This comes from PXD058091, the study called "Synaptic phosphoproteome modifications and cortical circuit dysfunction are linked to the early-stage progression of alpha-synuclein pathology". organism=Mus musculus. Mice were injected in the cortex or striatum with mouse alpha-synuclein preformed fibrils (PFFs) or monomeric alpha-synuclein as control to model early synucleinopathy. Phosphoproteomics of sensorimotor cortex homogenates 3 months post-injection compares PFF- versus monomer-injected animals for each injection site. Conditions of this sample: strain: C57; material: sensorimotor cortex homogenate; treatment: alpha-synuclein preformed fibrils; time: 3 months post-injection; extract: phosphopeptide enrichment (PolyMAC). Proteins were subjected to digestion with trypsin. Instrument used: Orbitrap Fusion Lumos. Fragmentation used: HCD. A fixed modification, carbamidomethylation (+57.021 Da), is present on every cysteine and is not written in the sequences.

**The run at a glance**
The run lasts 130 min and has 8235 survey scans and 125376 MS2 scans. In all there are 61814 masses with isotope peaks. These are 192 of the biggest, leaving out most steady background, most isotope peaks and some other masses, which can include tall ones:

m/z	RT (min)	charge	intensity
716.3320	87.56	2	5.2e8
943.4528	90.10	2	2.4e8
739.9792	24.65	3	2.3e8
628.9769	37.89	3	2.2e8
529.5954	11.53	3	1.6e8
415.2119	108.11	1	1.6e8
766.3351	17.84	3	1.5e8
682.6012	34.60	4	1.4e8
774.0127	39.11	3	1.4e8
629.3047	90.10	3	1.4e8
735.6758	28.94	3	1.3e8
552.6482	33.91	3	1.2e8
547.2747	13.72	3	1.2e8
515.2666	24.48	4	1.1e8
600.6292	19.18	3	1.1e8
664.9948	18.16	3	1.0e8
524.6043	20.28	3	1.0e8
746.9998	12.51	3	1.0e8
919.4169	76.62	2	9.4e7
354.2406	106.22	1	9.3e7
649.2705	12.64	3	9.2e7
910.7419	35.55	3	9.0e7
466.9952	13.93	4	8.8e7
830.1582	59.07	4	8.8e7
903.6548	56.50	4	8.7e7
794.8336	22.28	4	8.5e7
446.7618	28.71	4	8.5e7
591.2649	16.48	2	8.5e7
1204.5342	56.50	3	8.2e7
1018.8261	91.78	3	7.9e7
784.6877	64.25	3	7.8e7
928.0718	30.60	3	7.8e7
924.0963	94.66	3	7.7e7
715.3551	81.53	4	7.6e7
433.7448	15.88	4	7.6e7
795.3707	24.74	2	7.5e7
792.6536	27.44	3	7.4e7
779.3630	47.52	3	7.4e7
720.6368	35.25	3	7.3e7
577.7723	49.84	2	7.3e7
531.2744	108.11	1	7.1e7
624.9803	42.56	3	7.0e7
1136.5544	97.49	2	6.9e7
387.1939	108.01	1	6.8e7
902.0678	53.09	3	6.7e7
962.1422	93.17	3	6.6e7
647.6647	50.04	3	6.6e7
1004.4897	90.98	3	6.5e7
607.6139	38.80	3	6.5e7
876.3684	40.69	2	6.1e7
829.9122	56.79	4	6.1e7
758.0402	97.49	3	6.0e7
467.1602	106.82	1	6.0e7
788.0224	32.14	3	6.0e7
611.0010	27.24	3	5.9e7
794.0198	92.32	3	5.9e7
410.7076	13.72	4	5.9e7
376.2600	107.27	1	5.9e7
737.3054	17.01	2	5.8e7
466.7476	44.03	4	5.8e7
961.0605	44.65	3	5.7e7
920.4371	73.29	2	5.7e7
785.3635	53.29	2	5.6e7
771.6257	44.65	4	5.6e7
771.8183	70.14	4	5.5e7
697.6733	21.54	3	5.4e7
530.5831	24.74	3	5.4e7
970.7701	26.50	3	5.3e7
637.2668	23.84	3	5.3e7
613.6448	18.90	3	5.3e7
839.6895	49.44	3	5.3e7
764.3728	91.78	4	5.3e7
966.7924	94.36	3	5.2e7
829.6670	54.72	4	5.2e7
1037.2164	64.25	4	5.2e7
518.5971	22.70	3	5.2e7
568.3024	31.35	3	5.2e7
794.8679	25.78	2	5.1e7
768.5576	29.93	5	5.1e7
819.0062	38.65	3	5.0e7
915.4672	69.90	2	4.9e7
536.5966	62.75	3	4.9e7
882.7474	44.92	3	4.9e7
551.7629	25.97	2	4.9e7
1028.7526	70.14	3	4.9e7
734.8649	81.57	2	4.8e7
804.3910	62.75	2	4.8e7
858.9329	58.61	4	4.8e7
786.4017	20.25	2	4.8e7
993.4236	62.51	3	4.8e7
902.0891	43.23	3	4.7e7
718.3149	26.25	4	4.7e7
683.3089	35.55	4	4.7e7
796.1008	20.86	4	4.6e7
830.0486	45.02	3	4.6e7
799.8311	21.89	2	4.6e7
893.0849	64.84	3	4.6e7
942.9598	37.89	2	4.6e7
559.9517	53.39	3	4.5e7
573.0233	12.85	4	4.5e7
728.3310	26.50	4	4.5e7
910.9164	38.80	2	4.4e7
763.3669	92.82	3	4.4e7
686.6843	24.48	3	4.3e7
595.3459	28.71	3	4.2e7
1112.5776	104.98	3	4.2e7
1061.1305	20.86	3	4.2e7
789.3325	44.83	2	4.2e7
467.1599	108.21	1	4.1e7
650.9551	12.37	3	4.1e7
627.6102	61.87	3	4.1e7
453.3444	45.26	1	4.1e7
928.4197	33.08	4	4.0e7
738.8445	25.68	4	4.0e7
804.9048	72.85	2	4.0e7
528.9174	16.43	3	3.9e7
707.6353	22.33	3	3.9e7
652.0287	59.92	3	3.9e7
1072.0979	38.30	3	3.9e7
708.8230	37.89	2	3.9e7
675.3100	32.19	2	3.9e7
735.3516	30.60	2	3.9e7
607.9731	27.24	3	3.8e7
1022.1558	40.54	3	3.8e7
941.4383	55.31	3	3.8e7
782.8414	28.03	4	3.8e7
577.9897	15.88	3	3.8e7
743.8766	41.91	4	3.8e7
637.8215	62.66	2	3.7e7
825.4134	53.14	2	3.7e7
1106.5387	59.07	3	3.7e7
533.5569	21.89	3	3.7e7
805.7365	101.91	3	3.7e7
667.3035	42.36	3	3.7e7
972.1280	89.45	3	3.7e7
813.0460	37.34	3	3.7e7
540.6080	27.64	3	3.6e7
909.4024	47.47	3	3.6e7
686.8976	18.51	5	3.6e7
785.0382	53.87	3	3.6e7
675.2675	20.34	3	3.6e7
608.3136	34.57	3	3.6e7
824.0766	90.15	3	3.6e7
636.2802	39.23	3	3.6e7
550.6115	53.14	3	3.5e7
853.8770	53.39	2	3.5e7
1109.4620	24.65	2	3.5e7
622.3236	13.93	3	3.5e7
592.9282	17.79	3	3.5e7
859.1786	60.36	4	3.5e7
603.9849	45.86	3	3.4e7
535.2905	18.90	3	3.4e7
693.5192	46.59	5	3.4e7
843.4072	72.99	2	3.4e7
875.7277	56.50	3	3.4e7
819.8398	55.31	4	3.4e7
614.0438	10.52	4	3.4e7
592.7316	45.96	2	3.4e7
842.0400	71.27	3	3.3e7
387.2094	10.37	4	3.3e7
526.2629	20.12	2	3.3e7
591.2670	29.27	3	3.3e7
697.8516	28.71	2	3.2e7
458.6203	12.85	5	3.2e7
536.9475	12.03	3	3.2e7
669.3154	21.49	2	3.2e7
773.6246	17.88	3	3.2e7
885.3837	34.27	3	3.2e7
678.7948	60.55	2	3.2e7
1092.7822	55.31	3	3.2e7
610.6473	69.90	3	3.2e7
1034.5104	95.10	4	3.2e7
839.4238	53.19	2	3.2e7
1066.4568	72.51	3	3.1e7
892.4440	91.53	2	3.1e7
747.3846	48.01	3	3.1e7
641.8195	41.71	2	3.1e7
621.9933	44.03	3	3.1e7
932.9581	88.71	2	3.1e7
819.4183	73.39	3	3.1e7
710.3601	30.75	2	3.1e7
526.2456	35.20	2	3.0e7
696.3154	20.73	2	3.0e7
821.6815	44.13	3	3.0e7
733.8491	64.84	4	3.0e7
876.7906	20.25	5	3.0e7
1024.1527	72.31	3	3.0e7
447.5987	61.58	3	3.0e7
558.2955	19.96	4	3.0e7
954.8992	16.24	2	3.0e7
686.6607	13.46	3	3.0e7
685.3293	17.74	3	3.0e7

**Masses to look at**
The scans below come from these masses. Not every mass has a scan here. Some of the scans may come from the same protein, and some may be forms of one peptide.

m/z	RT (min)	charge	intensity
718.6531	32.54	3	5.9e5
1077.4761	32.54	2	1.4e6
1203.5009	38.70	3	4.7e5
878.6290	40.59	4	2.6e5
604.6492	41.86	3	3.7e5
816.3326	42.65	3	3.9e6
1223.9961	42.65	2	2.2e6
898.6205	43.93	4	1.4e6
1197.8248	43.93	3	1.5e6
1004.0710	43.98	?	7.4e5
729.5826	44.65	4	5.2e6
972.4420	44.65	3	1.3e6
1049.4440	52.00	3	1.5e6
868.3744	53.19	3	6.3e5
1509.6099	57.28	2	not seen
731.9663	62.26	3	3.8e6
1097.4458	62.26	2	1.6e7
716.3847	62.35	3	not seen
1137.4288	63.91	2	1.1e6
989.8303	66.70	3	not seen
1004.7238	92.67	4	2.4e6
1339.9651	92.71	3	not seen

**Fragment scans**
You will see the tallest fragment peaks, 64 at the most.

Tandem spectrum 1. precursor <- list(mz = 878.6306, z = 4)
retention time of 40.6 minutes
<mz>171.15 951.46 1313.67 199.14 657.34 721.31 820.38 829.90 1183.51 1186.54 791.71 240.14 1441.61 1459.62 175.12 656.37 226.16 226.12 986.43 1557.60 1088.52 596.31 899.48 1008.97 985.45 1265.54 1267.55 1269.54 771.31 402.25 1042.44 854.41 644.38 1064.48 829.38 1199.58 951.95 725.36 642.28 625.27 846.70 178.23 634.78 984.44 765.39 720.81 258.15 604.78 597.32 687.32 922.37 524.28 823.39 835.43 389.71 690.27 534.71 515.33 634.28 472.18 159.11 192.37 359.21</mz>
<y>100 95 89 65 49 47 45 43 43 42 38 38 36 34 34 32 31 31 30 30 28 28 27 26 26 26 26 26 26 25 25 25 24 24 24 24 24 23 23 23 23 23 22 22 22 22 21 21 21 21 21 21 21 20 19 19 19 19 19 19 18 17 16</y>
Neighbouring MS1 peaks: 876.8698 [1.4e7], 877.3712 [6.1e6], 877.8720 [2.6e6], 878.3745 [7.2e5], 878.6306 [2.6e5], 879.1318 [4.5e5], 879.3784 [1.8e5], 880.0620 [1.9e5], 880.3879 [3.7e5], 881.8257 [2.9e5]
Identified fragments: 175.12 (y1), 402.25 (y3), 515.33 (y4), 644.38 (y5), 1088.52 (y9), 1313.67 (y11), 657.34 (y11++), 951.46 (y16++), 1008.97 (y17++), 240.14 (b2), 642.28 (b6), 771.31 (b7), 472.18 (b9++), 1042.44 (b10), 1199.58 (y10-NH3), 1064.48 (y18-NH3++), 1186.54 (y21-H3PO4++), 1269.54 (b13-H3PO4), 258.15 (internal GVT)
Likeliest peptide: (pyro)-QKSDAEEDGVTGS(ph)QDEEDSKPKAEEDEILNR
Match confidence: 0.60
Other possibilities: (pyro)-QKSDAEEDGVT(ph)GSQDEEDSKPKAEEDEILNR, probability 0.25
From: Calnexin (Canx, P35564)

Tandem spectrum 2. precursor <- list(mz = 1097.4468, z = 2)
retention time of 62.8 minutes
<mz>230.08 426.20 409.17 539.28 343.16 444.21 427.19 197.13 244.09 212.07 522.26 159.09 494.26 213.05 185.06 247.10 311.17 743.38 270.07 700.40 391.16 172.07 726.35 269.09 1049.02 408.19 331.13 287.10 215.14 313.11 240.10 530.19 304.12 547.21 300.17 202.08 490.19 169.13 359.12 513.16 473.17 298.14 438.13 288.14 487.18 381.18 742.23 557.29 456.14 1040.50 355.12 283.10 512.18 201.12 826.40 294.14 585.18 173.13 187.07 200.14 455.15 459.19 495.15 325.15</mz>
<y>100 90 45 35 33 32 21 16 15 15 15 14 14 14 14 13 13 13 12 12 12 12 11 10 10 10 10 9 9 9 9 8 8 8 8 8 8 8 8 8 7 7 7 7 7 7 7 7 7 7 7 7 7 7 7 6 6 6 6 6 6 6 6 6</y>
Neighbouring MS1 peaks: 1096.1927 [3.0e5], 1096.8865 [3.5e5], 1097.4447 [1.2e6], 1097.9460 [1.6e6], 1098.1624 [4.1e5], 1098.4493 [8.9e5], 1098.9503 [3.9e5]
Identified fragments: 247.10 (y2), 304.12 (y3), 490.19 (y5), 547.21 (y6), 230.08 (b2), 343.16 (b3), 444.21 (b4), 557.29 (b5), 743.38 (b6), 287.10 (y3-NH3), 473.17 (y5-NH3), 530.19 (y6-NH3), 212.07 (b2-H2O), 213.05 (b2-NH3), 325.15 (b3-H2O), 426.20 (b4-H2O), 539.28 (b5-H2O), 726.35 (b6-NH3), 826.40 (b7-H2O), 202.08 (a2), 172.07 (internal GN), 187.07 (internal GE), 197.13 (internal LT-H2O), 215.14 (internal LT), 244.09 (internal DQ), 288.14 (internal WT), 300.17 (internal LW), 313.11 (internal SDQ-H2O), 331.13 (internal SDQ), 359.12 (internal QDD), 487.18 (internal DQQD), 159.09 (immonium W)
Likeliest peptide: DNLTLWTSDQQDDDGGEGNN
Match confidence: 0.90
From: 14-3-3 protein gamma (Ywhag, P61982)

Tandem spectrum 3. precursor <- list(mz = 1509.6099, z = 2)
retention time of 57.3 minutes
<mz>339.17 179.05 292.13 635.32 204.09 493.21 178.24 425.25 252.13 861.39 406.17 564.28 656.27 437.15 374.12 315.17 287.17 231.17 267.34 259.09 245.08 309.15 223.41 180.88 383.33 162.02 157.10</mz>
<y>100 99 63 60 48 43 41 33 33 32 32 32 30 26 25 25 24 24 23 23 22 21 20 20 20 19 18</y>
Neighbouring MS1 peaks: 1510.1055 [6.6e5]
Identified fragments: 179.05 (y1), 292.13 (y2), 406.17 (y4), 493.21 (y5), 656.27 (y6), 437.15 (b4), 861.39 (b8), 339.17 (b4-H3PO4), 564.28 (b6-H3PO4), 635.32 (b7-H3PO4), 245.08 (internal ED), 259.09 (internal EE), 315.17 (internal SGGL), 425.25 (internal PQAK)
Likeliest peptide: S(ph)PATPQAKPDGAAGMAAEEEEDEYSGGLC
Match confidence: 0.50
Other possibilities: SPAT(ph)PQAKPDGAAGMAAEEEEDEYSGGLC, probability 0.40
From: Gamma-soluble NSF attachment protein (Napg, Q9CWZ7)

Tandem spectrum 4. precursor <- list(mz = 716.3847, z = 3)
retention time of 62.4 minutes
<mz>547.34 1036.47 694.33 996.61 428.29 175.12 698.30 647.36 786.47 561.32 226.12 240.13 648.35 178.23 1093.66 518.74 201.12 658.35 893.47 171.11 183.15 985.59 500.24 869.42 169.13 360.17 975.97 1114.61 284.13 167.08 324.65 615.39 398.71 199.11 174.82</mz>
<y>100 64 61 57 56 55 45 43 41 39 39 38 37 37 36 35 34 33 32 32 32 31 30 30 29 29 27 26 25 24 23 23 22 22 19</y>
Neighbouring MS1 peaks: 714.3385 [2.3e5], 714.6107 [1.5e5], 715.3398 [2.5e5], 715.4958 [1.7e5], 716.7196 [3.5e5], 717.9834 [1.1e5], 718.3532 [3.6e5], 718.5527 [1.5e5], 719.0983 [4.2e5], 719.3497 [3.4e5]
Identified fragments: 428.29 (y4), 786.47 (y8), 996.61 (y10), 1093.66 (y11), 547.34 (y11++), 324.65 (b5++), 360.17 (b6++), 1036.47 (b9-H2O), 518.74 (b9-H2O++), 240.13 (internal PAA)
Likeliest peptide: RRS(ph)PAAFTSPPIGTVTPALK
Match confidence: 0.85
From: Polymerase delta-interacting protein 3 (Poldip3, Q8BG81)

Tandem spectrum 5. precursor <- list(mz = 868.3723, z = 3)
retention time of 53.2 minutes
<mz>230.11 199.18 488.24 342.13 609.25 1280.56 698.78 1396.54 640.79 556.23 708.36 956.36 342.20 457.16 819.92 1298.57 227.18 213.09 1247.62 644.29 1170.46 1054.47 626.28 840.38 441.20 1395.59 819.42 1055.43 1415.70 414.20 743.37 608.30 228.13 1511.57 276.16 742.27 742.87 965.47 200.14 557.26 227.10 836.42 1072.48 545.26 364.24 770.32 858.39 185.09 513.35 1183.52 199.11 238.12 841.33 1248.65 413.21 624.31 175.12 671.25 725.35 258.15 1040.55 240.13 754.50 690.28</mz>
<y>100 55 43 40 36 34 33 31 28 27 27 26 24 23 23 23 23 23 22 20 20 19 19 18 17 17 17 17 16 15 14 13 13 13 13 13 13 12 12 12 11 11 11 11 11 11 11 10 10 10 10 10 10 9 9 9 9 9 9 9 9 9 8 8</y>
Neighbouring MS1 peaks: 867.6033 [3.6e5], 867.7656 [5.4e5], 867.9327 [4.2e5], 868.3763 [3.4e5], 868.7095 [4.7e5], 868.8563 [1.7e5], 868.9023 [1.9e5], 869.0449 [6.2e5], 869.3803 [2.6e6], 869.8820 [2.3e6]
Identified fragments: 230.11 (y2), 414.20 (y4), 227.18 (b2), 364.24 (b3), 608.30 (b5), 836.42 (b7), 965.47 (b8), 213.09 (y2-NH3), 690.28 (b12-H3PO4++), 199.18 (a2)
Likeliest peptide: LLHEDLDES(ph)DDDVDEKLQPSPN
Match confidence: 0.75
Other possibilities: LLHEDLDESDDDVDEKLQPS(ph)PN, probability 0.15
From: Arf-GAP with SH3 domain, ANK repeat and PH domain-containing protein 2 (Asap2, Q7SIG6)

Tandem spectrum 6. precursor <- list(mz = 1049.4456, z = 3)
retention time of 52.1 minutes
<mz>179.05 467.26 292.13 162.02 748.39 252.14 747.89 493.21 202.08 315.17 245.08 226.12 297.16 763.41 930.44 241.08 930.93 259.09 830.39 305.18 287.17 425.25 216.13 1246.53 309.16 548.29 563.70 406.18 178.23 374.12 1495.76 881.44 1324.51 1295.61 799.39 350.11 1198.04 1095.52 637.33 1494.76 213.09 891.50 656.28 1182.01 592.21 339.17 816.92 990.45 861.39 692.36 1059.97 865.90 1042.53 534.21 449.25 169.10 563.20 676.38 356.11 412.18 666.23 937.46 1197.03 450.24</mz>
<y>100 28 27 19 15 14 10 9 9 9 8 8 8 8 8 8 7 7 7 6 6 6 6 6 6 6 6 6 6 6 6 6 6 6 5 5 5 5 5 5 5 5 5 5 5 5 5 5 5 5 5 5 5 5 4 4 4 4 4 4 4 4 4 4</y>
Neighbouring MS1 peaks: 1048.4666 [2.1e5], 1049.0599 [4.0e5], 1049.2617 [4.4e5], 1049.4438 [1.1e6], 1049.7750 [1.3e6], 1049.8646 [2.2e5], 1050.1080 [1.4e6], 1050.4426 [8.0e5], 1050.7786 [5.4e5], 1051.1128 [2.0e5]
Identified fragments: 179.05 (y1), 292.13 (y2), 406.18 (y4), 493.21 (y5), 656.28 (y6), 216.13 (b2), 861.39 (b8), 830.39 (b17++), 865.90 (b18++), 467.26 (b5-H3PO4), 763.41 (b8-H3PO4), 891.50 (b9-H3PO4), 816.92 (b18-H3PO4++), 881.44 (b19-H3PO4++), 1197.03 (b24-H3PO4++), 169.10 (internal PA), 202.08 (internal SGG), 213.09 (internal PD), 226.12 (internal PQ), 241.08 (internal EE-H2O), 245.08 (internal ED), 259.09 (internal EE), 297.16 (internal PQA), 315.17 (internal SGGL), 350.11 (internal PAT(ph)), 356.11 (internal EED-H2O), 374.12 (internal EED), 412.18 (internal PDGAA), 425.25 (internal PQAK)
Likeliest peptide: KSPAT(ph)PQAKPDGAAGMAAEEEEDEYSGGLC
Match confidence: 0.75
Other possibilities: KS(ph)PATPQAKPDGAAGMAAEEEEDEYSGGLC, probability 0.15
From: Gamma-soluble NSF attachment protein (Napg, Q9CWZ7)

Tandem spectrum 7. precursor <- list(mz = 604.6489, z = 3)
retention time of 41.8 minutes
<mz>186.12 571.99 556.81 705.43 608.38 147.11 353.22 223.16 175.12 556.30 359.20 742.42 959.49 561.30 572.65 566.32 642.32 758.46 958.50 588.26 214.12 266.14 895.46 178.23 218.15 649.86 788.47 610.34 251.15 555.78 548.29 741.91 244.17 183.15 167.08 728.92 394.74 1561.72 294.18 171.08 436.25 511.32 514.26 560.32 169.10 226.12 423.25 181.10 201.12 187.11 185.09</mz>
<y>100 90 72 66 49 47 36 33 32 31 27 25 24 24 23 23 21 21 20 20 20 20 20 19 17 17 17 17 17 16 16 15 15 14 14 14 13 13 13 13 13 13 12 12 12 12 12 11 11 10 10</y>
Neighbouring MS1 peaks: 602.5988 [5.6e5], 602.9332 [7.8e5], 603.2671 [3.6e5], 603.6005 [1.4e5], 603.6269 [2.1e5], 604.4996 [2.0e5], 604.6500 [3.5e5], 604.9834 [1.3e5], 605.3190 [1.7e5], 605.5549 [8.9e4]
Identified fragments: 147.11 (y1), 218.15 (y2), 511.32 (y5), 608.38 (y6), 705.43 (y7), 353.22 (y7++), 214.12 (b2), 514.26 (b5), 201.12 (y2-NH3), 788.47 (y8-H3PO4), 394.74 (y8-H3PO4++), 186.12 (a2), 571.99 (p-H3PO4+++), 294.18 (internal PPV)
Likeliest peptide: NVGKDPLTTT(ph)PPPPVAK
Match confidence: 0.75
Other possibilities: NVGKDPLT(ph)TTPPPPVAK, probability 0.20; NVGKDPLTT(ph)TPPPPVAK, probability 0.05
From: Arf-GAP with SH3 domain, ANK repeat and PH domain-containing protein 2 (Asap2, Q7SIG6)

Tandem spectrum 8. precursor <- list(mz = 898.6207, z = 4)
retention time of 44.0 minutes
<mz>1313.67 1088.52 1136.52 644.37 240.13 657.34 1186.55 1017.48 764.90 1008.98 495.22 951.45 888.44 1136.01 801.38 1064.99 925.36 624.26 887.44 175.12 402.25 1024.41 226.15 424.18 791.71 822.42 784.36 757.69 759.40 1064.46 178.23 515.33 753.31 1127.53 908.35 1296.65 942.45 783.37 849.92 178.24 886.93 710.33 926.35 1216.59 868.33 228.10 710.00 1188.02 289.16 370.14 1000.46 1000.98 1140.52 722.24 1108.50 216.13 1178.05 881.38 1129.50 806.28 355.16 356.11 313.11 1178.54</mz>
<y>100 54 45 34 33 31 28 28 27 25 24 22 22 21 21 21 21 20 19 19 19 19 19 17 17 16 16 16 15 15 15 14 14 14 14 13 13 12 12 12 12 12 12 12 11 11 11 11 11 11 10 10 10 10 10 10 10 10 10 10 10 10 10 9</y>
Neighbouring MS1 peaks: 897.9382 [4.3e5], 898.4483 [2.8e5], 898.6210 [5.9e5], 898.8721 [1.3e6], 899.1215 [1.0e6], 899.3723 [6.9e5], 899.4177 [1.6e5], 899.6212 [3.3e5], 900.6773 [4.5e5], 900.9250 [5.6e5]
Identified fragments: 175.12 (y1), 289.16 (y2), 402.25 (y3), 515.33 (y4), 644.37 (y5), 759.40 (y6), 888.44 (y7), 1017.48 (y8), 1088.52 (y9), 1216.59 (y10), 1313.67 (y11), 657.34 (y11++), 764.90 (y13++), 822.42 (y14++), 886.93 (y15++), 951.45 (y16++), 1008.98 (y17++), 240.13 (b2), 722.24 (b6), 1000.46 (y8-NH3), 1296.65 (y11-NH3), 942.45 (y16-H2O++), 1136.01 (y20-H3PO4++), 1186.55 (y21-H3PO4++), 424.18 (b4-H3PO4), 495.22 (b5-H3PO4), 624.26 (b6-H3PO4), 753.31 (b7-H3PO4), 868.33 (b8-H3PO4), 925.36 (b9-H3PO4), 1024.41 (b10-H3PO4), 216.13 (internal SK), 226.15 (internal KP), 1136.52 (y20-H3PO4++ 13C)
Likeliest peptide: (pyro)-QKS(ph)DAEEDGVTGS(ph)QDEEDSKPKAEEDEILNR
Match confidence: 0.85
Other possibilities: (pyro)-QKS(ph)DAEEDGVT(ph)GSQDEEDSKPKAEEDEILNR, probability 0.15
From: Calnexin (Canx, P35564)

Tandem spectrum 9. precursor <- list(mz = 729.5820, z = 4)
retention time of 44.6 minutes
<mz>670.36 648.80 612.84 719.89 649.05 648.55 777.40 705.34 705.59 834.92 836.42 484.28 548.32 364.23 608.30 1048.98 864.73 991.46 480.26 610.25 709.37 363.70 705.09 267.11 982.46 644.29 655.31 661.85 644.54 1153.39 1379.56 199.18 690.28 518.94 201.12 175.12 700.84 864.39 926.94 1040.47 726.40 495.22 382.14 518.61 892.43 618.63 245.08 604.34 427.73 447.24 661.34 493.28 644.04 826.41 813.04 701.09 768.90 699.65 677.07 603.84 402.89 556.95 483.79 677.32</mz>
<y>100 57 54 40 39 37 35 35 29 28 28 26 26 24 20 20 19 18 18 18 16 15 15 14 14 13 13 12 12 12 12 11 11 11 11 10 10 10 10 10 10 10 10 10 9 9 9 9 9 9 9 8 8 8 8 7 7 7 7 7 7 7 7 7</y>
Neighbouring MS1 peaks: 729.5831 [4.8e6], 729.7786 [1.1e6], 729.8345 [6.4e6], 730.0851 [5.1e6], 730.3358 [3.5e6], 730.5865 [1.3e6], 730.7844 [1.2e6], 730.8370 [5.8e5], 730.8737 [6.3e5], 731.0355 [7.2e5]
Identified fragments: 175.12 (y1), 726.40 (y6), 363.70 (y6++), 427.73 (y7++), 484.28 (y8++), 548.32 (y9++), 612.84 (y10++), 670.36 (y11++), 447.24 (y11+++), 719.89 (y12++), 480.26 (y12+++), 777.40 (y13++), 518.61 (y13+++), 834.92 (y14++), 556.95 (y14+++), 892.43 (y15++), 364.23 (b3), 493.28 (b4), 608.30 (b5), 836.42 (b7), 709.37 (y6-NH3), 603.84 (y10-H2O++), 604.34 (y10-NH3++), 661.85 (y11-NH3++), 768.90 (y13-NH3++), 826.41 (y14-NH3++), 926.94 (y16-H3PO4++), 991.46 (y17-H3PO4++), 1048.98 (y18-H3PO4++), 1379.56 (b12-H3PO4), 690.28 (b12-H3PO4++), 199.18 (a2), 705.09 (p-H3PO4++++), 245.08 (internal ED), 267.11 (internal HE), 382.14 (internal HED), 495.22 (internal LHED), 518.94 (y13+++ 13C), 705.34 (p-H3PO4++++ 13C), 705.59 (p-H3PO4++++ 13C2)
Likeliest peptide: LLHEDLDES(ph)DDDVDEKLQPSPNRR
Match confidence: 0.99
From: Arf-GAP with SH3 domain, ANK repeat and PH domain-containing protein 2 (Asap2, Q7SIG6)

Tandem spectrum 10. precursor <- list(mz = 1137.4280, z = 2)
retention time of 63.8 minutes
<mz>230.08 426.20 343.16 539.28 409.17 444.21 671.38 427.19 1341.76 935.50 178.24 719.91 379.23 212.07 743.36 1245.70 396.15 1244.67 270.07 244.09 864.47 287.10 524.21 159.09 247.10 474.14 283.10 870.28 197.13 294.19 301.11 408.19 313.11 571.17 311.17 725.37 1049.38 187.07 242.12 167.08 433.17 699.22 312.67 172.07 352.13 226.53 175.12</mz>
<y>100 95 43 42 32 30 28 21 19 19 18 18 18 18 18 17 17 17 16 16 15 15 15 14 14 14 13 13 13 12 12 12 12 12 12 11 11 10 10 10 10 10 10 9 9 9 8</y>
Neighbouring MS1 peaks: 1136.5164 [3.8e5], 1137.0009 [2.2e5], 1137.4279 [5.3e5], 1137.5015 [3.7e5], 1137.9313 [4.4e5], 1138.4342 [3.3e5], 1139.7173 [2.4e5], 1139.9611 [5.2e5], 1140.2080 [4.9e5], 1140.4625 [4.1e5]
Relative to scan 2, the neutral mass is about 79.96 Da heavier. The peaks in common include scan 2's b2, b3, b4, b6 and y2.
Identified fragments: 247.10 (y2), 433.17 (y4), 230.08 (b2), 343.16 (b3), 444.21 (b4), 743.36 (b6), 287.10 (y3-NH3), 212.07 (b2-H2O), 426.20 (b4-H2O), 539.28 (b5-H2O), 725.37 (b6-H2O), 172.07 (internal GN), 187.07 (internal GE), 244.09 (internal DQ), 283.10 (internal EGN-H2O), 301.11 (internal EGN), 474.14 (internal QDDD), 159.09 (immonium W)
Likeliest peptide: DNLTLWTS(ph)DQQDDDGGEGNN
Match confidence: 0.65
Other possibilities: DNLTLWT(ph)SDQQDDDGGEGNN, probability 0.25
From: 14-3-3 protein gamma (Ywhag, P61982)

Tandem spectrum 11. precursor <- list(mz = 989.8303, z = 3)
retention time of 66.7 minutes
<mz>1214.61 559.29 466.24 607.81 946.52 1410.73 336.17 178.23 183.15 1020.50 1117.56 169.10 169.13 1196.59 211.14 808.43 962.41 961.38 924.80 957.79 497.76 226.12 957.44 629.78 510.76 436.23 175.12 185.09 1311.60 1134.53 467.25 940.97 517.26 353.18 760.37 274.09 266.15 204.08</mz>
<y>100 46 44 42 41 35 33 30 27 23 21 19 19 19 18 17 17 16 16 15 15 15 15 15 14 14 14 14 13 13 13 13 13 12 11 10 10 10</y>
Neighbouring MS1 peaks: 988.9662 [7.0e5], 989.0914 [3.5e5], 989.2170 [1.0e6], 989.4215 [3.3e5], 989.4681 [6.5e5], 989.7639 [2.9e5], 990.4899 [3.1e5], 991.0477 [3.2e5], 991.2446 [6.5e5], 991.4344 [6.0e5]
Identified fragments: 175.12 (y1), 466.24 (y4), 808.43 (y7), 1020.50 (y9), 510.76 (y9++), 1117.56 (y10), 559.29 (y10++), 1214.61 (y11), 607.81 (y11++), 1410.73 (y13), 211.14 (b2), 1196.59 (y11-H2O), 183.15 (a2), 169.10 (internal PA), 185.09 (internal SP), 266.15 (internal PPA), 353.18 (internal PPAS)
Likeliest peptide: LPPASTPTSPSSPGLS(ph)PVPPPDKVDGFSR
Match confidence: 0.40
Other possibilities: LPPASTPTSPSS(ph)PGLSPVPPPDKVDGFSR, probability 0.15; LPPASTPTS(ph)PSSPGLSPVPPPDKVDGFSR, probability 0.10; LPPAST(ph)PTSPSSPGLSPVPPPDKVDGFSR, probability 0.05
From: Serine/threonine-protein phosphatase 2A 56 kDa regulatory subunit beta isoform (Ppp2r5b, Q6PD28), if the peptide is right

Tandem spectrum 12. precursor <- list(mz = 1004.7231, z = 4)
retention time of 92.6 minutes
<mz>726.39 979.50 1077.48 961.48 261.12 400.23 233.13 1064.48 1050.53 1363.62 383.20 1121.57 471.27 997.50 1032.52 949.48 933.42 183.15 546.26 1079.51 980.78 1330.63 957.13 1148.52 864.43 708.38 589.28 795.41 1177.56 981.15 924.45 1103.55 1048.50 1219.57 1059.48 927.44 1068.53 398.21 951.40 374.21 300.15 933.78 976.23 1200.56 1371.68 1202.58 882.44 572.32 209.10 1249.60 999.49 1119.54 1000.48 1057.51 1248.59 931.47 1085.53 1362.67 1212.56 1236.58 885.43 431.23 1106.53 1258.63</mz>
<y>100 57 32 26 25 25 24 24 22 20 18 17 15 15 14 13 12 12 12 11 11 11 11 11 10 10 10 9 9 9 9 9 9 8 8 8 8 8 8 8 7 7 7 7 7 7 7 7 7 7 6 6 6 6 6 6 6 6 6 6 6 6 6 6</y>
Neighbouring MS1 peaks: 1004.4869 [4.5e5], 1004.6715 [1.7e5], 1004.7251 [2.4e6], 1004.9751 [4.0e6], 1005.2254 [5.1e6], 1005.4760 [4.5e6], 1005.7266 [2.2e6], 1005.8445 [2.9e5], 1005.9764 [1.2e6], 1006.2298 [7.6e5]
Identified fragments: 400.23 (y4), 471.27 (y5), 572.32 (y6), 726.39 (y8), 1077.48 (y11), 1148.52 (y12), 261.12 (b2), 374.21 (b3), 431.23 (b4), 546.26 (b5), 1064.48 (b10), 1177.56 (b11), 1248.59 (b12), 1363.62 (b13), 1330.63 (b24++), 708.38 (y8-H2O), 795.41 (y9-H3PO4), 398.21 (y9-H3PO4++), 882.44 (y10-H3PO4), 979.50 (y11-H3PO4), 1050.53 (y12-H3PO4), 1121.57 (y13-H3PO4), 1258.63 (y14-H3PO4), 1057.51 (y21-H3PO4++), 1212.56 (y23-NH3++), 1119.54 (b21-H2O++), 233.13 (a2), 1000.48 (p-NH3++++), 209.10 (internal HA), 300.15 (internal LAD), 1249.60 (b12 13C)
Likeliest peptide: YPLGDGCSTLLADVLQTHNTVFQEHAAPSS(ph)PGTAPAGR
Match confidence: 0.98
From: Membrane-associated phosphatidylinositol transfer protein 2 (Pitpnm2, Q6ZPQ6)

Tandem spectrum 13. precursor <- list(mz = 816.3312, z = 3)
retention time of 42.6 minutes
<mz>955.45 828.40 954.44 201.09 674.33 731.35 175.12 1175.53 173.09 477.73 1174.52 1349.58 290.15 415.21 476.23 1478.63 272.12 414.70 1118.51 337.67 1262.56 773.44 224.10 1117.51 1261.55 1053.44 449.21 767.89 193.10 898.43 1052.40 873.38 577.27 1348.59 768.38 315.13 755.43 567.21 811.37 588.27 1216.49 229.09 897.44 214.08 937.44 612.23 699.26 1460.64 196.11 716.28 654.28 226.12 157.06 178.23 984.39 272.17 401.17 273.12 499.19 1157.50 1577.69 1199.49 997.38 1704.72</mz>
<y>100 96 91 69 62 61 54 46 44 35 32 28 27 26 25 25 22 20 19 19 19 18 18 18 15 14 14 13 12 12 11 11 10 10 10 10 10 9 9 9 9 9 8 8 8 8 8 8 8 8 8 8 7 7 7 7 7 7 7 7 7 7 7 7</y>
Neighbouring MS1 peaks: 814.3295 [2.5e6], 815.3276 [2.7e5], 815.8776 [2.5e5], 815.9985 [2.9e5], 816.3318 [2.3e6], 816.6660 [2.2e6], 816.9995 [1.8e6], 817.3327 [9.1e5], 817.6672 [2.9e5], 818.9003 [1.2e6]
Identified fragments: 175.12 (y1), 290.15 (y2), 476.23 (y3), 577.27 (y4), 674.33 (y5), 337.67 (y5++), 731.35 (y6), 828.40 (y7), 414.70 (y7++), 201.09 (b2), 272.12 (b3), 401.17 (b4), 716.28 (b7), 273.12 (y2-NH3), 811.37 (y7-NH3), 449.21 (y8-H3PO4++), 954.44 (y9-H3PO4), 477.73 (y9-H3PO4++), 1117.51 (y10-H3PO4), 1174.52 (y11-H3PO4), 1261.55 (y12-H3PO4), 1348.59 (y13-H3PO4), 612.23 (b6-NH3), 699.26 (b7-NH3), 984.39 (b10-NH3), 173.09 (a2), 229.09 (internal NN), 315.13 (internal AEN), 955.45 (y9-H3PO4 13C), 1118.51 (y10-H3PO4 13C), 1175.53 (y11-H3PO4 13C), 1262.56 (y12-H3PO4 13C)
Likeliest peptide: AEAENNSGVESSGYGS(ph)PGPTWDR
Match confidence: 0.99
From: a variant or close relative of ATP-dependent RNA helicase A (Dhx9, O70133)

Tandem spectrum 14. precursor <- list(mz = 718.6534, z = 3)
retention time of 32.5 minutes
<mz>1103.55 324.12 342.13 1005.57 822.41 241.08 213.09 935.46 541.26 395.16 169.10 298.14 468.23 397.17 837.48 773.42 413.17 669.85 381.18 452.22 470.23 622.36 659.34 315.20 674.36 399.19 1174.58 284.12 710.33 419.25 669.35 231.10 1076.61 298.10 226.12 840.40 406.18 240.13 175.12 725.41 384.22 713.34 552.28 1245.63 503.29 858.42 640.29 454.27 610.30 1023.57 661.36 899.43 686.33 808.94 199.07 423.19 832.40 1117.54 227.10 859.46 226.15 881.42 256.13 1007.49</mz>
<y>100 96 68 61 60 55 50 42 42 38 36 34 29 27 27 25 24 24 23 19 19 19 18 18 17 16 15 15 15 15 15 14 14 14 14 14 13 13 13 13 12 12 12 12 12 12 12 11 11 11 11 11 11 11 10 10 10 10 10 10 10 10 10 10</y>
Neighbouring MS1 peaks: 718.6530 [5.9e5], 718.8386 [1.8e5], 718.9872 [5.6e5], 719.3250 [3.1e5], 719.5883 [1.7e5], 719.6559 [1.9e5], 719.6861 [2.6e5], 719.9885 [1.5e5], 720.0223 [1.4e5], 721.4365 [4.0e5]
Identified fragments: 315.20 (y3), 610.30 (y5), 935.46 (y8), 468.23 (y8++), 1103.55 (y10), 552.28 (y10++), 1174.58 (y11), 1245.63 (y12), 822.41 (y16++), 384.22 (y4-H3PO4), 837.48 (y8-H3PO4), 419.25 (y8-H3PO4++), 1005.57 (y10-H3PO4), 503.29 (y10-H3PO4++), 1076.61 (y11-H3PO4), 773.42 (y16-H3PO4++), 808.94 (y17-H3PO4++), 859.46 (y18-H3PO4++), 241.08 (b2-H3PO4), 342.13 (b3-H3PO4), 413.17 (b4-H3PO4), 169.10 (internal AP), 213.09 (internal ET-H2O), 231.10 (internal ET), 240.13 (internal APA), 298.14 (internal PAE), 399.19 (internal ETAP), 454.27 (internal PVEK), 470.23 (internal PAETA), 541.26 (internal PAETAA), 622.36 (internal PAPVEK)
Likeliest peptide: (ac)-S(ph)ETAPAETAAPAPVEKS(ph)PAK
Match confidence: 0.90
Other possibilities: (ac)-SET(ph)APAETAAPAPVEKS(ph)PAK, probability 0.10
From: Histone H1.5 (H1-5, P43276)

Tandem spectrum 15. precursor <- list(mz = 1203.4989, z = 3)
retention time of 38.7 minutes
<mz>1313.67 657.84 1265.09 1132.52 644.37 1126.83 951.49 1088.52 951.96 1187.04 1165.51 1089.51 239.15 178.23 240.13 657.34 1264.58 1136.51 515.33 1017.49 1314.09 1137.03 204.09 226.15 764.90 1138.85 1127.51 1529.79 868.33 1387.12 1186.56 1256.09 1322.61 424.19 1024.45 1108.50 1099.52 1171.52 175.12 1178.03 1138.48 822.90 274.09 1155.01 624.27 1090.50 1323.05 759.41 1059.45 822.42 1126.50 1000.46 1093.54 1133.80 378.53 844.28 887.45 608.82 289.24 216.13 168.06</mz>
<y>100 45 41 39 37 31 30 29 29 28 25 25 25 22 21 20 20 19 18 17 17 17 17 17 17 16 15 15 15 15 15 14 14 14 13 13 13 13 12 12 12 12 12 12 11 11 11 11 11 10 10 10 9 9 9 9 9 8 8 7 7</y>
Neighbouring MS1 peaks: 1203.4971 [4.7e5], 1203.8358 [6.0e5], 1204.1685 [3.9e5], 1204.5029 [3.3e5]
Against scan 8, this peptide measures about 17.02 Da heavier. The peaks in common include scan 8's y5, y6, y8, y9, y11, y11++, y13++ and y14++.
Identified fragments: 175.12 (y1), 515.33 (y4), 644.37 (y5), 759.41 (y6), 1017.49 (y8), 1088.52 (y9), 608.82 (y10++), 1313.67 (y11), 657.34 (y11++), 764.90 (y13++), 822.42 (y14++), 1000.46 (y8-NH3), 1186.56 (y21-H3PO4++), 1264.58 (y23-H3PO4++), 239.15 (b2-H2O), 240.13 (b2-NH3)
Likeliest peptide: QKS(ph)DAEEDGVTGS(ph)QDEEDSKPKAEEDEILNR
Match confidence: 0.50
Other possibilities: QKS(ph)DAEEDGVT(ph)GSQDEEDSKPKAEEDEILNR, probability 0.30; QKSDAEEDGVT(ph)GS(ph)QDEEDSKPKAEEDEILNR, probability 0.10
From: Calnexin (Canx, P35564)

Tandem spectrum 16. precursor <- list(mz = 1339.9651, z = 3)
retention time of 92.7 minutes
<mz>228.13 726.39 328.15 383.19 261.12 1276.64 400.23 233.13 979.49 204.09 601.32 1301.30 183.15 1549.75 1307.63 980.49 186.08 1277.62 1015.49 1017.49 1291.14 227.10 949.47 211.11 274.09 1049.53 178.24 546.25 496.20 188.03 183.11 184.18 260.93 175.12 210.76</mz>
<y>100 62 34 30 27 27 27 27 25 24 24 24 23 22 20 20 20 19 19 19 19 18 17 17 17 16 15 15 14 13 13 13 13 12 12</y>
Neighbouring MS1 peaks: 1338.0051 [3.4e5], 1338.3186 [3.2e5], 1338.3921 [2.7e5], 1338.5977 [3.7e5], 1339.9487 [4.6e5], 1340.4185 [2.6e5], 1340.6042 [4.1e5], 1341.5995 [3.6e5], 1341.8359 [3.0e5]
Identified fragments: 175.12 (y1), 400.23 (y4), 726.39 (y8), 1277.62 (y24++), 261.12 (b2), 546.25 (b5), 979.49 (y11-H3PO4), 233.13 (a2), 383.19 (internal PLGD)
Likeliest peptide: YPLGDGCSTLLADVLQTHNTVFQEHAAPSS(ph)PGTAPAGR as its M+2 isotope
Match confidence: 0.45
Other possibilities: YPLGDGCSTLLADVLQTHNTVFQEHAAPS(ph)SPGTAPAGR as its M+2 isotope, probability 0.05
From: Membrane-associated phosphatidylinositol transfer protein 2 (Pitpnm2, Q6ZPQ6), if the peptide is right

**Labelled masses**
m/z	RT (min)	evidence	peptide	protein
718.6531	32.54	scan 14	(ac)-S(ph)ETAPAETAAPAPVEKS(ph)PAK (site uncertain)	H1-5
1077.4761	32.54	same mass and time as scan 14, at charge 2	(ac)-S(ph)ETAPAETAAPAPVEKS(ph)PAK (site uncertain)	H1-5
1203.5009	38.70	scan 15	QKS(ph)DAEEDGVTGS(ph)QDEEDSKPKAEEDEILNR (site uncertain)	Canx
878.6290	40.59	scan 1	(pyro)-QKSDAEEDGVTGS(ph)QDEEDSKPKAEEDEILNR (site uncertain)	Canx
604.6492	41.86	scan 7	NVGKDPLTTT(ph)PPPPVAK (site uncertain)	Asap2
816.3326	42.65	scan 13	AEAENNSGVESSGYGS(ph)PGPTWDR	a variant or close relative of Dhx9
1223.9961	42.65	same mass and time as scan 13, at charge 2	AEAENNSGVESSGYGS(ph)PGPTWDR	a variant or close relative of Dhx9
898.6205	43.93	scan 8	(pyro)-QKS(ph)DAEEDGVTGS(ph)QDEEDSKPKAEEDEILNR (site uncertain)	Canx
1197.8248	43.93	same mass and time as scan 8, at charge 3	(pyro)-QKS(ph)DAEEDGVTGS(ph)QDEEDSKPKAEEDEILNR (site uncertain)	Canx
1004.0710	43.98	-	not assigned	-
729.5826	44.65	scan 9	LLHEDLDES(ph)DDDVDEKLQPSPNRR	Asap2
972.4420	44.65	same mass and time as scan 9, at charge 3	LLHEDLDES(ph)DDDVDEKLQPSPNRR	Asap2
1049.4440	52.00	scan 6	KSPAT(ph)PQAKPDGAAGMAAEEEEDEYSGGLC (site uncertain)	Napg
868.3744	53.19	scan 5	LLHEDLDES(ph)DDDVDEKLQPSPN (site uncertain)	Asap2
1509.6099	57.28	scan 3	S(ph)PATPQAKPDGAAGMAAEEEEDEYSGGLC (site uncertain)	Napg
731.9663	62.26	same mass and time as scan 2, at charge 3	DNLTLWTSDQQDDDGGEGNN	Ywhag
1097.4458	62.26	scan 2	DNLTLWTSDQQDDDGGEGNN	Ywhag
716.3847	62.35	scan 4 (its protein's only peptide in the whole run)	RRS(ph)PAAFTSPPIGTVTPALK	Poldip3 (rests on one peptide)
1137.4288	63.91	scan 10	DNLTLWTS(ph)DQQDDDGGEGNN (site uncertain)	Ywhag
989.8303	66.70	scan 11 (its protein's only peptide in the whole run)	LPPASTPTSPSSPGLS(ph)PVPPPDKVDGFSR (only a guess)	Ppp2r5b, if the peptide is right (rests on one peptide)
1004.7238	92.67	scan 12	YPLGDGCSTLLADVLQTHNTVFQEHAAPSS(ph)PGTAPAGR	Pitpnm2
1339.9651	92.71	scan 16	YPLGDGCSTLLADVLQTHNTVFQEHAAPSS(ph)PGTAPAGR as its M+2 isotope (only a guess)	Pitpnm2, if the peptide is right

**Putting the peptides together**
- Scans 3 and 6: 2 peptides of Gamma-soluble NSF attachment protein (Napg, Q9CWZ7). These scans cover residues 283-312 of its 312 residues.
- Scans 5, 7 and 9: 3 peptides of Arf-GAP with SH3 domain, ANK repeat and PH domain-containing protein 2 (Asap2, Q7SIG6). These scans cover residues 696-719 and 794-810 of its 958 residues.